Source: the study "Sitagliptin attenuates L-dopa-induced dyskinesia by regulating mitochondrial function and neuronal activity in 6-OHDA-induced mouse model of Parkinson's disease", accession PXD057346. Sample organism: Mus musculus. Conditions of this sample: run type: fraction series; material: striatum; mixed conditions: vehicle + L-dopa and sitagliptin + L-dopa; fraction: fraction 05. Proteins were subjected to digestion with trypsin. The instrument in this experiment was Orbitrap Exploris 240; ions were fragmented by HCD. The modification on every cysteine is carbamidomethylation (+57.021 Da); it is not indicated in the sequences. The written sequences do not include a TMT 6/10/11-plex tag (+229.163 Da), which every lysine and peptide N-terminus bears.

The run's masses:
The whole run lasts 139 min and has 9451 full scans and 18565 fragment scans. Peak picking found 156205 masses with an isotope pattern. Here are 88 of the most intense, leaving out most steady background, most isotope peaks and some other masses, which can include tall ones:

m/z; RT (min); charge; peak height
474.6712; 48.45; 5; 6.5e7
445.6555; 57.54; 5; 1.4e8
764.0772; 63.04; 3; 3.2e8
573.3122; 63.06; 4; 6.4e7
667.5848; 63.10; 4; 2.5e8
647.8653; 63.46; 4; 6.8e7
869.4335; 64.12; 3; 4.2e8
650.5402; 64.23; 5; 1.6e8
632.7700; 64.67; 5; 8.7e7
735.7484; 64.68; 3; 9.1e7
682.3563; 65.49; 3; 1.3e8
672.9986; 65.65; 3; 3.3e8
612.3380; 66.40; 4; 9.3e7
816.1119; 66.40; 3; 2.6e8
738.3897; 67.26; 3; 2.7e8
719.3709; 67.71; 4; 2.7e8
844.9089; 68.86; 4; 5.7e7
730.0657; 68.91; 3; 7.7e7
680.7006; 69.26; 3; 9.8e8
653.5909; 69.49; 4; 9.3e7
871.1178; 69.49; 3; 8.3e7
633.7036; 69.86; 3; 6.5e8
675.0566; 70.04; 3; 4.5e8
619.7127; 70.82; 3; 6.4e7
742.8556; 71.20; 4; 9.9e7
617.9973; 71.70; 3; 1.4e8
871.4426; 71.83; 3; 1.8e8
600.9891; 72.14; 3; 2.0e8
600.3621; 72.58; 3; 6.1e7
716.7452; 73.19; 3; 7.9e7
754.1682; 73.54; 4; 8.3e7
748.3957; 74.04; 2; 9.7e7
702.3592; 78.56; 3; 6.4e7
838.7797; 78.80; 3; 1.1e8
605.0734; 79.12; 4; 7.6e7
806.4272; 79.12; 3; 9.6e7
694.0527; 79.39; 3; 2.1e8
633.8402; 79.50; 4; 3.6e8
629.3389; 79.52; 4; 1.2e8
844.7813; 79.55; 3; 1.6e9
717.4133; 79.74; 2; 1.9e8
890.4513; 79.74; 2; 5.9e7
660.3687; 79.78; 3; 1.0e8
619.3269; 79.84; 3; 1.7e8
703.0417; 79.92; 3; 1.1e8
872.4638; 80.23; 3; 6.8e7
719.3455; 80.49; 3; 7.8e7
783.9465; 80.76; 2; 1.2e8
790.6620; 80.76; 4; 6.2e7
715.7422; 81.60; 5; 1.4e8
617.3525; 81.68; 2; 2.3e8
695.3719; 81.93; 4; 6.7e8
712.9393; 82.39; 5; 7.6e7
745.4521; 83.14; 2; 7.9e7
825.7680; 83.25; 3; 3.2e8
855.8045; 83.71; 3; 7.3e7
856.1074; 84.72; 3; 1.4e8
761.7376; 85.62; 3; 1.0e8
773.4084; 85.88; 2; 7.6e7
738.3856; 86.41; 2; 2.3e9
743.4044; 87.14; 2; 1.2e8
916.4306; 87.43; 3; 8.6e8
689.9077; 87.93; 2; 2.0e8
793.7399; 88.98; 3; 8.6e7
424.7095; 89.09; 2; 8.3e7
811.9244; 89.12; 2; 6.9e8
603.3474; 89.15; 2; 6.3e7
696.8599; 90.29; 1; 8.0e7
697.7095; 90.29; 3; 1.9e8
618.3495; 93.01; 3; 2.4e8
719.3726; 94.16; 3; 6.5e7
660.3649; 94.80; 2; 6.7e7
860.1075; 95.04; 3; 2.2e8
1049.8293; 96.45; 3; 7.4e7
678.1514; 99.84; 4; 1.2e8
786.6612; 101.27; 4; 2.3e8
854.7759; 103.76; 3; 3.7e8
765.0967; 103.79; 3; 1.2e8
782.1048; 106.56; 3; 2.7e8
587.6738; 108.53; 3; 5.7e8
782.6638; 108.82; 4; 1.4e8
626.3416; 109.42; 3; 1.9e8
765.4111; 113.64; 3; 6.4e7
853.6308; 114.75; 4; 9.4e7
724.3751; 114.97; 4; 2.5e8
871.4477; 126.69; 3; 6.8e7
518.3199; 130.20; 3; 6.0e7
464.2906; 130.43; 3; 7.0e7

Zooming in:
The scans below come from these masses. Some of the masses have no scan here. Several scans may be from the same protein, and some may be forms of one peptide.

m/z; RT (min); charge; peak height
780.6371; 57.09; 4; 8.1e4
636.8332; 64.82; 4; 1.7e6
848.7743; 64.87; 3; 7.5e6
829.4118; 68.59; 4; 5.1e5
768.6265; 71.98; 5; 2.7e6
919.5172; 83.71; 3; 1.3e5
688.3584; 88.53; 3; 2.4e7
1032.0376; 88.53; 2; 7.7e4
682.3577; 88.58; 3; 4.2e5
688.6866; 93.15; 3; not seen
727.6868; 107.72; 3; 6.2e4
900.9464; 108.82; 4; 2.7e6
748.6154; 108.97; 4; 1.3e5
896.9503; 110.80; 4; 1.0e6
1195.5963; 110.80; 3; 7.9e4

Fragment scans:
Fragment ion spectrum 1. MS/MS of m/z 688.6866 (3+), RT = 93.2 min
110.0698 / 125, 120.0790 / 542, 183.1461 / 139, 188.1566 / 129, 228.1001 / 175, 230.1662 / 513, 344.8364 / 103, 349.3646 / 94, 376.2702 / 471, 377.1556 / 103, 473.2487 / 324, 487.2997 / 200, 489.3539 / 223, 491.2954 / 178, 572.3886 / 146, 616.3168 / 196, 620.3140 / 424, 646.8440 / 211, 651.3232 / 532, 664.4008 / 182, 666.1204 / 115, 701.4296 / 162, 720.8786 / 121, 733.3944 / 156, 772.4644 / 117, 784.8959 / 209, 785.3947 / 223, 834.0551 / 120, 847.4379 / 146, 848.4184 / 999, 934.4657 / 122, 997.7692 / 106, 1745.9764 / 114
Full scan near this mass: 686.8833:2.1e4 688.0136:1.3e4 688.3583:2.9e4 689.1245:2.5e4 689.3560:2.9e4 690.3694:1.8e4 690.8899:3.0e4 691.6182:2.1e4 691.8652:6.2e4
First choice: QN[+0.9840]FIDPLQNLCDK (75%); else Q[+0.9840]NFIDPLQNLCDK (20%)
Protein: Endophilin-A2 (Sh3gl1, Q62419)
Peak identities for the leading candidate: 376.2702 y1 +K, 491.2954 y2 +D, 651.3232 y3 +C, 473.2487 b2 +QN[+0.9840], 620.3140 b3 +F, 733.3944 b4 +I, 848.4184 b5 +D, 120.0790 imm. F, 230.1662 cleaved tag

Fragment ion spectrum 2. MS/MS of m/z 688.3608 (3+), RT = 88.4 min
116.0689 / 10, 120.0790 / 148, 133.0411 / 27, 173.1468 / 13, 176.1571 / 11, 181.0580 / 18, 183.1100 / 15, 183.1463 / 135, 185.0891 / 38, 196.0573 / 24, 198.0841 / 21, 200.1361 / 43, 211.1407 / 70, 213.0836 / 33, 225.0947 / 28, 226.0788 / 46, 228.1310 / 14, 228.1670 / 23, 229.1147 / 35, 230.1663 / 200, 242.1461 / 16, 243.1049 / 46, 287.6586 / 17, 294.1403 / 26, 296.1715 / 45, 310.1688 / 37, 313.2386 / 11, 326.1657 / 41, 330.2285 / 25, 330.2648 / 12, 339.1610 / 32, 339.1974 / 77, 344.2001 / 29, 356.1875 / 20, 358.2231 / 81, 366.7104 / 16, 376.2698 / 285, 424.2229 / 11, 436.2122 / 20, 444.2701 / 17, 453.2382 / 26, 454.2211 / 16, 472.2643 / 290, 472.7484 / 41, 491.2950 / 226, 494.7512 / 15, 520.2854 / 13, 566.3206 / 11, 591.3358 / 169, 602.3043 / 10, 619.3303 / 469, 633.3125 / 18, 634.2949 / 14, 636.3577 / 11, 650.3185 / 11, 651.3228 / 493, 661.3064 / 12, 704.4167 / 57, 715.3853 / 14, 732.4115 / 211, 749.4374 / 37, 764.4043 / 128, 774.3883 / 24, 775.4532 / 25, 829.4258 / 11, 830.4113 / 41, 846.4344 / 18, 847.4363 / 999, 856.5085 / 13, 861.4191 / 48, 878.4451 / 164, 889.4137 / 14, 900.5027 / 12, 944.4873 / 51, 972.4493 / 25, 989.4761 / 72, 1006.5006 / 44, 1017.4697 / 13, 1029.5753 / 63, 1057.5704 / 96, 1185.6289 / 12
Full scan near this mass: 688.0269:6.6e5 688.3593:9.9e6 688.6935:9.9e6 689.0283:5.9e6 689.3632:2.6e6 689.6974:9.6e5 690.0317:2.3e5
First choice: QNFIDPLQNLCDK (99%)
Protein: Endophilin-A2 (Sh3gl1, Q62419)
Peak identities: 376.2698 y1 +K, 491.2950 y2 +D, 651.3228 y3 +C, 326.1657 y3^2, 764.4043 y4 +L, 878.4451 y5 +N, 1006.5006 y6 +Q, 358.2231 b1 +Q, 472.2643 b2 +N, 619.3303 b3 +F, 732.4115 b4 +I, 847.4363 b5 +D, 944.4873 b6 +P, 1057.5704 b7 +L, 1185.6289 b8 +Q, 633.3125 y3-H2O, 634.2949 y3-NH3, 861.4191 y5-NH3, 989.4761 y6-NH3, 494.7512 y6-H2O^2, 602.3043 b3-NH3, 715.3853 b4-NH3, 829.4258 b5-H2O, 830.4113 b5-NH3, 330.2285 a1, 444.2701 a2, 591.3358 a3, 704.4167 a4, 1029.5753 a7, 183.1463 PL-CO internal, 185.0891 DP-CO internal, 200.1361 NL-CO internal, 211.1407 PL internal, 213.0836 DP internal, 228.1310 NL internal, 229.1147 ID internal, 242.1461 LQ internal, 243.1049 QN internal, 339.1974 PLQ internal, 356.1875 LQN internal, 453.2382 PLQN internal, 454.2211 DPLQ internal, 566.3206 PLQNL internal, 120.0790 imm. F, 133.0411 imm. C(cam), 230.1663 cleaved tag

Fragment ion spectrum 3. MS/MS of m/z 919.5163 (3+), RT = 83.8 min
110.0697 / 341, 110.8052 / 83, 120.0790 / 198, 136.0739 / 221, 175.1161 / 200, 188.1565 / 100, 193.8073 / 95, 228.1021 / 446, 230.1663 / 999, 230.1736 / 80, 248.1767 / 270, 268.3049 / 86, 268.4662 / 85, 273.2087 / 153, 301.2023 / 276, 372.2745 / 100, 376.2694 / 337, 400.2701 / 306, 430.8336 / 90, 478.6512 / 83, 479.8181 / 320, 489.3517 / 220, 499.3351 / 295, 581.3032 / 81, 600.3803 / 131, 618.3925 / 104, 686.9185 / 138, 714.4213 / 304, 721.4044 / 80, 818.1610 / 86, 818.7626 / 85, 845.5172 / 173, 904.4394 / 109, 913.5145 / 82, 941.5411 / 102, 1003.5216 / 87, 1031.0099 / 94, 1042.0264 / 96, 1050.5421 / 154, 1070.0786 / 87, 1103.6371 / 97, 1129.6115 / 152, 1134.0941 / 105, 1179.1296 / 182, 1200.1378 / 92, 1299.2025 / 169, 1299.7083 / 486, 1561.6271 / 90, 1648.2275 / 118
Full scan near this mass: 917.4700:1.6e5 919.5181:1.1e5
First choice: AVVTNVQAENERLSAVVQELK with an M+1 precursor (85%)
Protein: Protein bicaudal D homolog 1 (Bicd1, Q8BR07)
Peak identities: 376.2694 y1 +K, 489.3517 y2 +L, 618.3925 y3 +E, 845.5172 y5 +VQ, 301.2023 b1 +A, 400.2701 b2 +V, 499.3351 b3 +V, 600.3803 b4 +T, 714.4213 b5 +N, 941.5411 b7 +VQ, 1134.0941 b19^2, 273.2087 a1, 372.2745 a2, 230.1663 cleaved tag

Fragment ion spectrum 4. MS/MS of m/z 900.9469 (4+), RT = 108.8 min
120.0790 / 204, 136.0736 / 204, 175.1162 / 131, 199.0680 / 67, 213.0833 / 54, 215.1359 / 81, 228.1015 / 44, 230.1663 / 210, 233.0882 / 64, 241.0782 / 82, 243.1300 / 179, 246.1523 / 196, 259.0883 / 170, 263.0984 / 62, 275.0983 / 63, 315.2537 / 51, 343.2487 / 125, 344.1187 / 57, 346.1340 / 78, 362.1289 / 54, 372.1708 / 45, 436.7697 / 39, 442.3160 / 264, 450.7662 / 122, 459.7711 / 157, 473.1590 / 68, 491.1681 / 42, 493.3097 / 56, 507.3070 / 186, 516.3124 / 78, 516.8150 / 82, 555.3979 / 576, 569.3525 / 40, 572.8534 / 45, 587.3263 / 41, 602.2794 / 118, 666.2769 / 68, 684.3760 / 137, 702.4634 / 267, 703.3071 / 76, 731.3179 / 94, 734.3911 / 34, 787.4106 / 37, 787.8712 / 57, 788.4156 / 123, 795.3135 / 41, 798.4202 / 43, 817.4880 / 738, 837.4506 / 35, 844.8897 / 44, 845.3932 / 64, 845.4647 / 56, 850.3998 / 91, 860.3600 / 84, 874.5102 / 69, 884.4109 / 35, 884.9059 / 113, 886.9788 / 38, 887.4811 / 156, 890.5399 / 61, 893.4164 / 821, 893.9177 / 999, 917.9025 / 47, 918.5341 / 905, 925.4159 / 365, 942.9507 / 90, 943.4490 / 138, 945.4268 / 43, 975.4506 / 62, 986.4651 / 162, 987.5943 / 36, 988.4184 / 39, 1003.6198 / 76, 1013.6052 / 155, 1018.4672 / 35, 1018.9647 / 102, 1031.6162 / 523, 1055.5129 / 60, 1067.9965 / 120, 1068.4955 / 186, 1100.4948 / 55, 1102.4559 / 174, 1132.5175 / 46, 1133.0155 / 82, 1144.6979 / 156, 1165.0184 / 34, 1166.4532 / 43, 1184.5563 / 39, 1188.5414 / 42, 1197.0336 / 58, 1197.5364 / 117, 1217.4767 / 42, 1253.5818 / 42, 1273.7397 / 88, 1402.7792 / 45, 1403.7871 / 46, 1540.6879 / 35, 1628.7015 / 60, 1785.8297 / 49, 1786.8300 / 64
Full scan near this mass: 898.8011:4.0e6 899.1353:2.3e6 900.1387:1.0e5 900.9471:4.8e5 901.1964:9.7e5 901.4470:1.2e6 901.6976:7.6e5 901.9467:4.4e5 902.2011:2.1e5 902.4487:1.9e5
First choice: IVLFDTLLEEYSVPNKDNQEESGM[+15.9949]EAR (99%)
Protein: CAAX prenyl protease 1 homolog (Zmpste24, Q80W54)
Peak identities: 175.1162 y1 +R, 246.1523 y2 +A, 666.2769 y6, 795.3135 y7 +E, 1166.4532 y10 +NQE, 925.4159 y14^2, 1018.4672 y16^2 +SV, 343.2487 b1 +I, 442.3160 b2 +V, 555.3979 b3 +L, 702.4634 b4 +F, 817.4880 b5 +D, 918.5341 b6 +T, 1031.6162 b7 +L, 1144.6979 b8 +L, 1273.7397 b9 +E, 1402.7792 b10 +E, 602.2794 y6-CH4SO, 731.3179 y7-CH4SO, 860.3600 y8-CH4SO, 988.4184 y9-CH4SO, 1102.4559 y10-CH4SO, 1217.4767 y11-CH4SO, 1785.8297 y14-CH4SO, 893.4164 y14-CH4SO^2, 986.4651 y16-CH4SO^2, 1013.6052 b7-H2O, 315.2537 a1, 890.5399 a6, 1003.6198 a7, 372.1708 LEE internal, 569.3525 PNK internal, 587.3263 NKD internal, 684.3760 PNKD internal, 798.4202 PNKDN internal, 120.0790 imm. F, 136.0736 imm. Y, 230.1663 cleaved tag, 893.9177 y14-CH4SO^2 13C, 1403.7871 b10 13C, 1786.8300 y14-CH4SO 13C

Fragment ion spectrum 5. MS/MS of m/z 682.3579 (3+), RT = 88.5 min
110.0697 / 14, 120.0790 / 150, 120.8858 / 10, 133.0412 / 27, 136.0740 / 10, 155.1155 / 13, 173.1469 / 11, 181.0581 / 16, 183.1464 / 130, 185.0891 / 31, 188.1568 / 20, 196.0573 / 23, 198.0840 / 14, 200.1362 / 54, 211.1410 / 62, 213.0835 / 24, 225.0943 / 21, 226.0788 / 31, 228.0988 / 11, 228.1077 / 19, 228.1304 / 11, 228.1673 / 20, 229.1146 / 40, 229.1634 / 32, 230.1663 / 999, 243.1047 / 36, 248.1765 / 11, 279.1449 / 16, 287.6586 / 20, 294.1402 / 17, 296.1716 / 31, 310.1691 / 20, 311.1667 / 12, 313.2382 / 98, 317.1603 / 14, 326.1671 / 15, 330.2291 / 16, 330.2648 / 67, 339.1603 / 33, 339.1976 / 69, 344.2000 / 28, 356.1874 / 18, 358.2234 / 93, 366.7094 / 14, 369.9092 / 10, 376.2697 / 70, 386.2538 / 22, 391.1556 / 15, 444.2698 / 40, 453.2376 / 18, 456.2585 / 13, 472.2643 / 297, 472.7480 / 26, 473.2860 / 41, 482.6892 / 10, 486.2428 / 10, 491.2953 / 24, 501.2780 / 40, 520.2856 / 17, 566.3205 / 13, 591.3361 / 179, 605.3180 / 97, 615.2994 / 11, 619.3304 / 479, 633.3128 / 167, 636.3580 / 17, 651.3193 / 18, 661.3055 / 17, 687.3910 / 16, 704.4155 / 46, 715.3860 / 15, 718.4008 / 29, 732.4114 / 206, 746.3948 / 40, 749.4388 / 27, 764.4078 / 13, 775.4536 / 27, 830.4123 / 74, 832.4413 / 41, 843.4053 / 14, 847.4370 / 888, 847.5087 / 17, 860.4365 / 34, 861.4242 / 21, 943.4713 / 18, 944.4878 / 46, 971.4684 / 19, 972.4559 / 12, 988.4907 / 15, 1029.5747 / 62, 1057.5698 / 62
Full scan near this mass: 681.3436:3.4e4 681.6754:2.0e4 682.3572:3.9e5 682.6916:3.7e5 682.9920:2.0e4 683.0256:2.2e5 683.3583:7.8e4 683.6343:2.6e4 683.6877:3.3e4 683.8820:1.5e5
First choice: not identified

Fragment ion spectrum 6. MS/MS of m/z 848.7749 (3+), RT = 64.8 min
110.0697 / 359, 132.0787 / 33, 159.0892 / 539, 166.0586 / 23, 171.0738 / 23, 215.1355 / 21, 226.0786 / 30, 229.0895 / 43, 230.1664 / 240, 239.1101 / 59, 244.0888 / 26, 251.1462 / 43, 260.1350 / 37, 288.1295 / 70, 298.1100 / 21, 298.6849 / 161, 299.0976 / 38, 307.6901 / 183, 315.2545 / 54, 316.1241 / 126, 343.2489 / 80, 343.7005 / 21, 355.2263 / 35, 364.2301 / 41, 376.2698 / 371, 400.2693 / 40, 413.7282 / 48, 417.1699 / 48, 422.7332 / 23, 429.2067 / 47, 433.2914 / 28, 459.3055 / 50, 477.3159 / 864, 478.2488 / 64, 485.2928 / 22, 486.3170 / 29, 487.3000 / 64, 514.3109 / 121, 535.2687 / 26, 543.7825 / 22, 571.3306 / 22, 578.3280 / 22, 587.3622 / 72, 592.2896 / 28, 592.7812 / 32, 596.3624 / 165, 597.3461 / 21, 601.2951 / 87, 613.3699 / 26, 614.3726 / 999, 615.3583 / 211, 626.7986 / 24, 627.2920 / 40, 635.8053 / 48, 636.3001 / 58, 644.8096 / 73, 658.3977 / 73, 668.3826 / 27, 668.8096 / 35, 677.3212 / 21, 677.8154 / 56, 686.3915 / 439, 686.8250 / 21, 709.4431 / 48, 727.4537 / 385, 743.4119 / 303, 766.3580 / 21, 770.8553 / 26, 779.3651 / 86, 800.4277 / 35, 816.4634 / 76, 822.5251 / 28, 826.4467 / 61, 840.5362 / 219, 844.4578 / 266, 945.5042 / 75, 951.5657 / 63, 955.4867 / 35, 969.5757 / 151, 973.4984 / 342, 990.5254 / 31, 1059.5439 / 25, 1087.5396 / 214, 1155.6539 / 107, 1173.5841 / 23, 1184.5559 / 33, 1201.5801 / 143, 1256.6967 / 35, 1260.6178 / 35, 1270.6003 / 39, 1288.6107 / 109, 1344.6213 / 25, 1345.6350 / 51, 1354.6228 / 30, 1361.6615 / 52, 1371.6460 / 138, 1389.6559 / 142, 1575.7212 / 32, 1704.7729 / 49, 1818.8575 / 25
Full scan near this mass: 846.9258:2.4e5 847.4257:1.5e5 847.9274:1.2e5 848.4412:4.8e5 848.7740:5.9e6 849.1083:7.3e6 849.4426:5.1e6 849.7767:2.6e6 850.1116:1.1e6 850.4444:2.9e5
First choice: LGNTAGTENNSTWELIHTK (99%)
Protein: Rho guanine nucleotide exchange factor TIAM2 (Tiam2, Q6ZPF3)
Peak identities: 376.2698 y1 +K, 477.3159 y2 +T, 614.3726 y3 +H, 307.6901 y3^2, 727.4537 y4 +I, 364.2301 y4^2, 840.5362 y5 +L, 969.5757 y6 +E, 485.2928 y6^2, 1155.6539 y7 +W, 578.3280 y7^2, 1256.6967 y8 +T, 343.2489 b1 +L, 400.2693 b2 +G, 514.3109 b3 +N, 615.3583 b4 +T, 686.3915 b5 +A, 743.4119 b6 +G, 844.4578 b7 +T, 973.4984 b8 +E, 1087.5396 b9 +N, 1201.5801 b10 +N, 1288.6107 b11 +S, 1389.6559 b12 +T, 1575.7212 b13 +W, 1704.7729 b14 +E, 459.3055 y2-H2O, 596.3624 y3-H2O, 298.6849 y3-H2O^2, 709.4431 y4-H2O, 355.2263 y4-H2O^2, 822.5251 y5-H2O, 951.5657 y6-H2O, 597.3461 b4-H2O, 668.3826 b5-H2O, 826.4467 b7-H2O, 955.4867 b8-H2O, 1184.5559 b10-NH3, 1270.6003 b11-H2O, 1371.6460 b12-H2O, 315.2545 a1, 486.3170 a3, 587.3622 a4, 658.3977 a5, 816.4634 a7, 945.5042 a8, 1059.5439 a9, 1173.5841 a10, 1260.6178 a11, 1361.6615 a12, 226.0786 EN-H2O internal, 229.0895 NN internal, 239.1101 HT internal, 244.0888 EN internal, 251.1462 IH internal, 260.1350 TW-CO internal, 288.1295 TW internal, 316.1241 WE internal, 417.1699 TWE internal, 429.2067 WEL internal, 110.0697 imm. H, 159.0892 imm. W, 230.1664 cleaved tag

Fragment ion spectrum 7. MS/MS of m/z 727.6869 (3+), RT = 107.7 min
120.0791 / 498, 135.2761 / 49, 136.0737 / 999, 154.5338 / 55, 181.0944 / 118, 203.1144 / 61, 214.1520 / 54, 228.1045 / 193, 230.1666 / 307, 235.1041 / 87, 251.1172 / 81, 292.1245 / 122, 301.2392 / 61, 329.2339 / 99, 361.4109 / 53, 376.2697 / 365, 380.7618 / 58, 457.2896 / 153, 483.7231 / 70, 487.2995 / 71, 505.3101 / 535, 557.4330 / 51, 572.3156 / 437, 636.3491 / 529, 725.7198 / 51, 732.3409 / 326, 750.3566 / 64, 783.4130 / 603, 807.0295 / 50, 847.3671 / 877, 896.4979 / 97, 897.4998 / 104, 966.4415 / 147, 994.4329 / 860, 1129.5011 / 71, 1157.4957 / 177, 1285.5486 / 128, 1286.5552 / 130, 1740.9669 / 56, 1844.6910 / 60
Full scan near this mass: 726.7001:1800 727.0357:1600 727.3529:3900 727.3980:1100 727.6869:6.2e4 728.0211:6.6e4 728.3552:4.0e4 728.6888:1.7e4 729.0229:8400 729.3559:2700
First choice: VQDCN[+0.9840]FYQIFMEK (99%)
Protein: Ubiquitin carboxyl-terminal hydrolase CYLD (Cyld, Q80TQ2)
Peak identities: 376.2697 y1 +K, 505.3101 y2 +E, 636.3491 y3 +M, 783.4130 y4 +F, 896.4979 y5 +I, 329.2339 b1 +V, 457.2896 b2 +Q, 572.3156 b3 +D, 732.3409 b4 +C, 847.3671 b5 +N[+0.9840], 994.4329 b6 +F, 1157.4957 b7 +Y, 1285.5486 b8 +Q, 487.2995 y2-H2O, 301.2392 a1, 966.4415 a6, 1129.5011 a7, 292.1245 YQ internal, 120.0791 imm. F, 136.0737 imm. Y, 230.1666 cleaved tag, 897.4998 y5 13C, 1286.5552 b8 13C

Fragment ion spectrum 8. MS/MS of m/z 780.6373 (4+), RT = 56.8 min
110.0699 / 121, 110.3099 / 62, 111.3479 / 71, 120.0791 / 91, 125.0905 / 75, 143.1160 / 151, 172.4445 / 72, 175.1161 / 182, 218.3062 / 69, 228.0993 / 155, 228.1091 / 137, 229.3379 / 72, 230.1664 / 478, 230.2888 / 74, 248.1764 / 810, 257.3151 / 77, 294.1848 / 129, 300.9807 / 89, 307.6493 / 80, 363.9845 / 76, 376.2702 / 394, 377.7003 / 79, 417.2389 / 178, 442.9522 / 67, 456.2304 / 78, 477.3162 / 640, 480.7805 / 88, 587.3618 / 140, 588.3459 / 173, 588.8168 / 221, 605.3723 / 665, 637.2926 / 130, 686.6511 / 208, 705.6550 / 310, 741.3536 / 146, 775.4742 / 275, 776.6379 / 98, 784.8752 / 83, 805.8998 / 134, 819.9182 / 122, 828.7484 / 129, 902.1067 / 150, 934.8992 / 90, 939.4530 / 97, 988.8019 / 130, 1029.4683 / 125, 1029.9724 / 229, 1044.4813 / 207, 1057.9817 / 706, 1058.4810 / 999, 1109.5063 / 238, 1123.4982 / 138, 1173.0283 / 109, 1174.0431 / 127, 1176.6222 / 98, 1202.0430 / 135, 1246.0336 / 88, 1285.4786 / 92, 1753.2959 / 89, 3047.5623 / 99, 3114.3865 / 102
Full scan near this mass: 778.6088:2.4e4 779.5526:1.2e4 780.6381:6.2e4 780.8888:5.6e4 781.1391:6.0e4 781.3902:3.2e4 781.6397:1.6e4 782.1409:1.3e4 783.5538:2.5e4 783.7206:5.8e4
First choice: YEDNKGSNDSIFDSEAKDLER (90%)
Protein: Cytoplasmic phosphatidylinositol transfer protein 1 (Pitpnc1, Q8K4R4)
Peak identities: 175.1161 y1 +R, 417.2389 y3 +LE, 480.7805 y6^2 +AKD, 1176.6222 y8 +SE, 588.8168 y8^2, 819.9182 y12^2, 637.2926 b3 +YED, 741.3536 b9^2, 784.8752 b10^2 +S, 120.0791 imm. F, 230.1664 cleaved tag

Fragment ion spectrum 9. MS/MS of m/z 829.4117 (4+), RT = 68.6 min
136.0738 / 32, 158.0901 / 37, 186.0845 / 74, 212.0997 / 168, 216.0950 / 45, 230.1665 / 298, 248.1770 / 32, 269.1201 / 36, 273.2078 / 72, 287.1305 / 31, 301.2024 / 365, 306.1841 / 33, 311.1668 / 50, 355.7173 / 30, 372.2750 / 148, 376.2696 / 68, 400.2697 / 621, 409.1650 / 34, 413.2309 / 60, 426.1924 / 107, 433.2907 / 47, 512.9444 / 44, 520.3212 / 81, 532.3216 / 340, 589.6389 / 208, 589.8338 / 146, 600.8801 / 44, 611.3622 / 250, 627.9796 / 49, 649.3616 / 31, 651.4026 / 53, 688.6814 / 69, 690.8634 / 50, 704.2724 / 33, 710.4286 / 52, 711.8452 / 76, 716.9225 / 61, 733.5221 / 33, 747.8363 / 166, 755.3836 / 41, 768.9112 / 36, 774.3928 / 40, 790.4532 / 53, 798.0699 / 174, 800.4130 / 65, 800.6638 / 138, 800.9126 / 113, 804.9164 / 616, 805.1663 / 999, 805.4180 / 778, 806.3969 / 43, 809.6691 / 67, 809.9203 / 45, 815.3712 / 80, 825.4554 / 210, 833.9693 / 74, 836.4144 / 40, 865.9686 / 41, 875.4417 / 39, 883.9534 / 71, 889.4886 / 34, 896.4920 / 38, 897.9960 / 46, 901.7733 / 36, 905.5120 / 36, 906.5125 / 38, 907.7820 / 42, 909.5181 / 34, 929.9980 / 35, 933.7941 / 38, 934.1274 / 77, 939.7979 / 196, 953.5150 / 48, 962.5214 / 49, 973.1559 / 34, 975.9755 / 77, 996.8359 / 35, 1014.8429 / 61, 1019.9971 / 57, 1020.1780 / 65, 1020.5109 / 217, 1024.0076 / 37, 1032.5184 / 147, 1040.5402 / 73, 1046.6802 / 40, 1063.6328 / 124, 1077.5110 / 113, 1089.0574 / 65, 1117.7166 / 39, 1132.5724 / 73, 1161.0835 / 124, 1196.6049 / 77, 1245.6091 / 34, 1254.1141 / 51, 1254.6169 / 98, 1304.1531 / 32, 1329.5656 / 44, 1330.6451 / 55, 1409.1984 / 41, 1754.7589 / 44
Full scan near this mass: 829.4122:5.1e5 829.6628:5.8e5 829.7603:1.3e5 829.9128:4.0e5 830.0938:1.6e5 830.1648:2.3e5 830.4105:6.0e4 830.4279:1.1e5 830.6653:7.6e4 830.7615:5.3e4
First choice: no peptide assigned

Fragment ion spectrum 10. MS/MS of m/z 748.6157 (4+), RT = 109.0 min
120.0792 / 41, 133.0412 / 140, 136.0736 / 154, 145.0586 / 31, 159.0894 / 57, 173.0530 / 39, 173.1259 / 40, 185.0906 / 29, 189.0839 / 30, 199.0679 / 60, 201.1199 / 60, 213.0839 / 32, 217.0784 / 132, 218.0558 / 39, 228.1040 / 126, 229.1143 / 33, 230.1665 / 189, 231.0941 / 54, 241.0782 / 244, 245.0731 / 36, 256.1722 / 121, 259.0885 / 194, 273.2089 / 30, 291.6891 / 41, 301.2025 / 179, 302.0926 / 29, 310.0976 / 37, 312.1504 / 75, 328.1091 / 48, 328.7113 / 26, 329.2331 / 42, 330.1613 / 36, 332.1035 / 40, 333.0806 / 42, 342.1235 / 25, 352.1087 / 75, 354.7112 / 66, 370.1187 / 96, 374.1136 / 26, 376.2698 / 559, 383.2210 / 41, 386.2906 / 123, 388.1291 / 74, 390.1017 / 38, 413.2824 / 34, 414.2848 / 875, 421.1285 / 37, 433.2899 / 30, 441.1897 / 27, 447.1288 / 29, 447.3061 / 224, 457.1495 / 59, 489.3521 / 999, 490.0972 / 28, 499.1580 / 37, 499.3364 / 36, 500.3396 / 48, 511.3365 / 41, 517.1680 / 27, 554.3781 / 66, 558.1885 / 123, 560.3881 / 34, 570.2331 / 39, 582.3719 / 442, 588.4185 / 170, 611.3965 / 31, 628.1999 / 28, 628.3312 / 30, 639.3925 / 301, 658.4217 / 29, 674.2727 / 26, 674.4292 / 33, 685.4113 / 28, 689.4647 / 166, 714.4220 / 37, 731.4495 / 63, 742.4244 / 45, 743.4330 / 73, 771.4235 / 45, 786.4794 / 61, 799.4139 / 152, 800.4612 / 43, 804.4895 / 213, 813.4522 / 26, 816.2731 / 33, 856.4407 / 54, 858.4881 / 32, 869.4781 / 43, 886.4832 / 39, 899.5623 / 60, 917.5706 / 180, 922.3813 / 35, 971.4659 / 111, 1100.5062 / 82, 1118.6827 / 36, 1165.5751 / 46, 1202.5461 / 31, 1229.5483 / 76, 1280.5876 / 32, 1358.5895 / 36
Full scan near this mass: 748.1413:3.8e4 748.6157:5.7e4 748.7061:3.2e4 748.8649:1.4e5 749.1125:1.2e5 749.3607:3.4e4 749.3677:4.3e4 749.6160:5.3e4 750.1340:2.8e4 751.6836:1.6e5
First choice: AIPAGCGDEEEEEEESILDTVLK (99%)
Protein: Complexin-2 (Cplx2, P84086)
Peak identities: 376.2698 y1 +K, 489.3521 y2 +L, 588.4185 y3 +V, 689.4647 y4 +T, 804.4895 y5 +D, 917.5706 y6 +L, 301.2025 b1 +A, 414.2848 b2 +I, 511.3365 b3 +P, 582.3719 b4 +A, 639.3925 b5 +G, 799.4139 b6 +C, 856.4407 b7 +G, 971.4659 b8 +D, 1100.5062 b9 +E, 1229.5483 b10 +E, 1358.5895 b11 +E, 786.4794 y5-H2O, 899.5623 y6-H2O, 273.2089 a1, 386.2906 a2, 554.3781 a4, 611.3965 a5, 771.4235 a6, 145.0586 GD-CO internal, 173.0530 GD internal, 173.1259 SI-CO internal, 189.0839 ES-CO internal, 199.0679 ES-H2O internal, 201.1199 SI internal, 217.0784 ES internal, 218.0558 GC internal, 229.1143 LD internal, 231.0941 EE-CO internal, 241.0782 EE-H2O internal, 245.0731 DE internal, 259.0885 EE internal, 302.0926 GDE internal, 312.1504 ESI-H2O internal, 330.1613 ESI internal, 333.0806 CGD internal, 370.1187 EEE-H2O internal, 374.1136 DEE internal, 388.1291 EEE internal, 390.1017 GCGD internal, 517.1680 EEEE internal, 558.1885 PAGCGD internal, 133.0412 imm. C(cam), 230.1665 cleaved tag

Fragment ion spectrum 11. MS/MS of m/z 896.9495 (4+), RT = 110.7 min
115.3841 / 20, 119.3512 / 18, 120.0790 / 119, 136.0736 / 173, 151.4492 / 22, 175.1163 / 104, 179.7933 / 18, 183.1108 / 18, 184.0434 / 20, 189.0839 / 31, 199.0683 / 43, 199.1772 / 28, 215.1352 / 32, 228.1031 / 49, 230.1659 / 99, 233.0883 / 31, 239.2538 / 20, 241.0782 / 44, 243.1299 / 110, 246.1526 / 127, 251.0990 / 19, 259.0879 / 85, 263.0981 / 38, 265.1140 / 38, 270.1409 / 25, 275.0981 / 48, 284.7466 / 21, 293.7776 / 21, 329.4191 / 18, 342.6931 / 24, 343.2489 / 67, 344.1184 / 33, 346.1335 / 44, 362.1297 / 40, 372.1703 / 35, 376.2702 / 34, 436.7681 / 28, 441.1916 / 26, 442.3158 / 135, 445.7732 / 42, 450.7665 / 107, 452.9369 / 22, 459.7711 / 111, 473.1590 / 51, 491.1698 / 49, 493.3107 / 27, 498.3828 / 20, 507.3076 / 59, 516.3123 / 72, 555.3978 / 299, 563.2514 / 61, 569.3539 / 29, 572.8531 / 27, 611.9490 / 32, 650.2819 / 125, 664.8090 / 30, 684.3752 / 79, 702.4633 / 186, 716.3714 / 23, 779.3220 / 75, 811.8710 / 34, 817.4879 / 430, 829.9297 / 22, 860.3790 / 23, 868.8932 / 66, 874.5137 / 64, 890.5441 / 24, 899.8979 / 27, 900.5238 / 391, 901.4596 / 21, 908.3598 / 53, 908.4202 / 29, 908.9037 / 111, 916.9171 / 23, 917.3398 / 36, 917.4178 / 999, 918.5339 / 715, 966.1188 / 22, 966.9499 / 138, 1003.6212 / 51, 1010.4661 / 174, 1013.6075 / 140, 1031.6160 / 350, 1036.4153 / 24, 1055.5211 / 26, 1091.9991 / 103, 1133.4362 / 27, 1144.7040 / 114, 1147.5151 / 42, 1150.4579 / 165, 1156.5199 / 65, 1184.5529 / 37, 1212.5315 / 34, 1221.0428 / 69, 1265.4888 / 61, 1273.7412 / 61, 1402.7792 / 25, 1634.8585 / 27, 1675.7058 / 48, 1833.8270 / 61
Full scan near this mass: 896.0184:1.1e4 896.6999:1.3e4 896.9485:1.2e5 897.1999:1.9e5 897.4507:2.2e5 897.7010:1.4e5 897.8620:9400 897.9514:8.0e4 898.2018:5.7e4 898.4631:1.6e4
Against scan 4, the neutral mass is about 15.99 Da lighter. Recurring here: scan 4's b5, b6, b7, b8, b9, b10, y1 and y2. Moved by the same mass, divided by the ion's charge: scan 4's y6 to 650.2819, y7 to 779.3220, y10 to 1150.4579, y14^2 to 917.4178, y16^2 to 1010.4661.
First choice: IVLFDTLLEEYSVPNKDNQEESGMEAR (99%)
Protein: CAAX prenyl protease 1 homolog (Zmpste24, Q80W54)
Peak identities: 175.1163 y1 +R, 246.1526 y2 +A, 563.2514 y5 +GME, 650.2819 y6 +S, 779.3220 y7 +E, 908.3598 y8 +E, 1036.4153 y9 +Q, 1150.4579 y10 +N, 1265.4888 y11 +D, 811.8710 y12^2 +K, 868.8932 y13^2 +N, 1833.8270 y14 +P, 917.4178 y14^2, 611.9490 y14^3, 966.9499 y15^2 +V, 1010.4661 y16^2 +S, 1091.9991 y17^2 +Y, 1156.5199 y18^2 +E, 1221.0428 y19^2 +E, 343.2489 b1 +I, 442.3158 b2 +V, 555.3978 b3 +L, 702.4633 b4 +F, 817.4879 b5 +D, 918.5339 b6 +T, 1031.6160 b7 +L, 1144.7040 b8 +L, 1273.7412 b9 +E, 1402.7792 b10 +E, 1133.4362 y10-NH3, 860.3790 y13-NH3^2, 908.4202 y14-H2O^2, 908.9037 y14-NH3^2, 1147.5151 y18-H2O^2, 1212.5315 y19-NH3^2, 900.5238 b6-H2O, 1013.6075 b7-H2O, 1634.8585 b12-H2O, 890.5441 a6, 1003.6212 a7, 215.1352 TL internal, 233.0883 YS-H2O internal, 241.0782 EE-H2O internal, 243.1299 LE internal, 251.0990 YS internal, 259.0879 EE internal, 263.0981 FD internal, 372.1703 LEE internal, 569.3539 PNK internal, 684.3752 PNKD internal, 120.0790 imm. F, 136.0736 imm. Y, 230.1659 cleaved tag

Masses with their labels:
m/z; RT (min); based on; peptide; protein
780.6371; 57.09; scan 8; YEDNKGSNDSIFDSEAKDLER; Pitpnc1
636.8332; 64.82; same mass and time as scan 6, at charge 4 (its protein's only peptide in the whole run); LGNTAGTENNSTWELIHTK; Tiam2 (rests on one peptide)
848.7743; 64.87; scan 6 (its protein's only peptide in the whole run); LGNTAGTENNSTWELIHTK; Tiam2 (rests on one peptide)
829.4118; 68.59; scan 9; unassigned; -
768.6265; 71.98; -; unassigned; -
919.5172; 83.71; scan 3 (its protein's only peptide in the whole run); AVVTNVQAENERLSAVVQELK with an M+1 precursor; Bicd1 (rests on one peptide)
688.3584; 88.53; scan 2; QNFIDPLQNLCDK; Sh3gl1
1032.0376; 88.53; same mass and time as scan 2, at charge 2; QNFIDPLQNLCDK; Sh3gl1
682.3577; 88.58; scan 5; unassigned; -
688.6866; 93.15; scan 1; QN[+0.9840]FIDPLQNLCDK (site uncertain); Sh3gl1
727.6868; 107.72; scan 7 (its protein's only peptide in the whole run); VQDCN[+0.9840]FYQIFMEK; Cyld (rests on one peptide)
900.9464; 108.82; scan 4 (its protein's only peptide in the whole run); IVLFDTLLEEYSVPNKDNQEESGM[+15.9949]EAR; Zmpste24 (rests on one peptide)
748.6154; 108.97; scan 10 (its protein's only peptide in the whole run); AIPAGCGDEEEEEEESILDTVLK; Cplx2 (rests on one peptide)
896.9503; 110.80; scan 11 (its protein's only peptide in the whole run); IVLFDTLLEEYSVPNKDNQEESGMEAR; Zmpste24 (rests on one peptide)
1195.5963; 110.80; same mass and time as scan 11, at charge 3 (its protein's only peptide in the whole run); IVLFDTLLEEYSVPNKDNQEESGMEAR; Zmpste24 (rests on one peptide)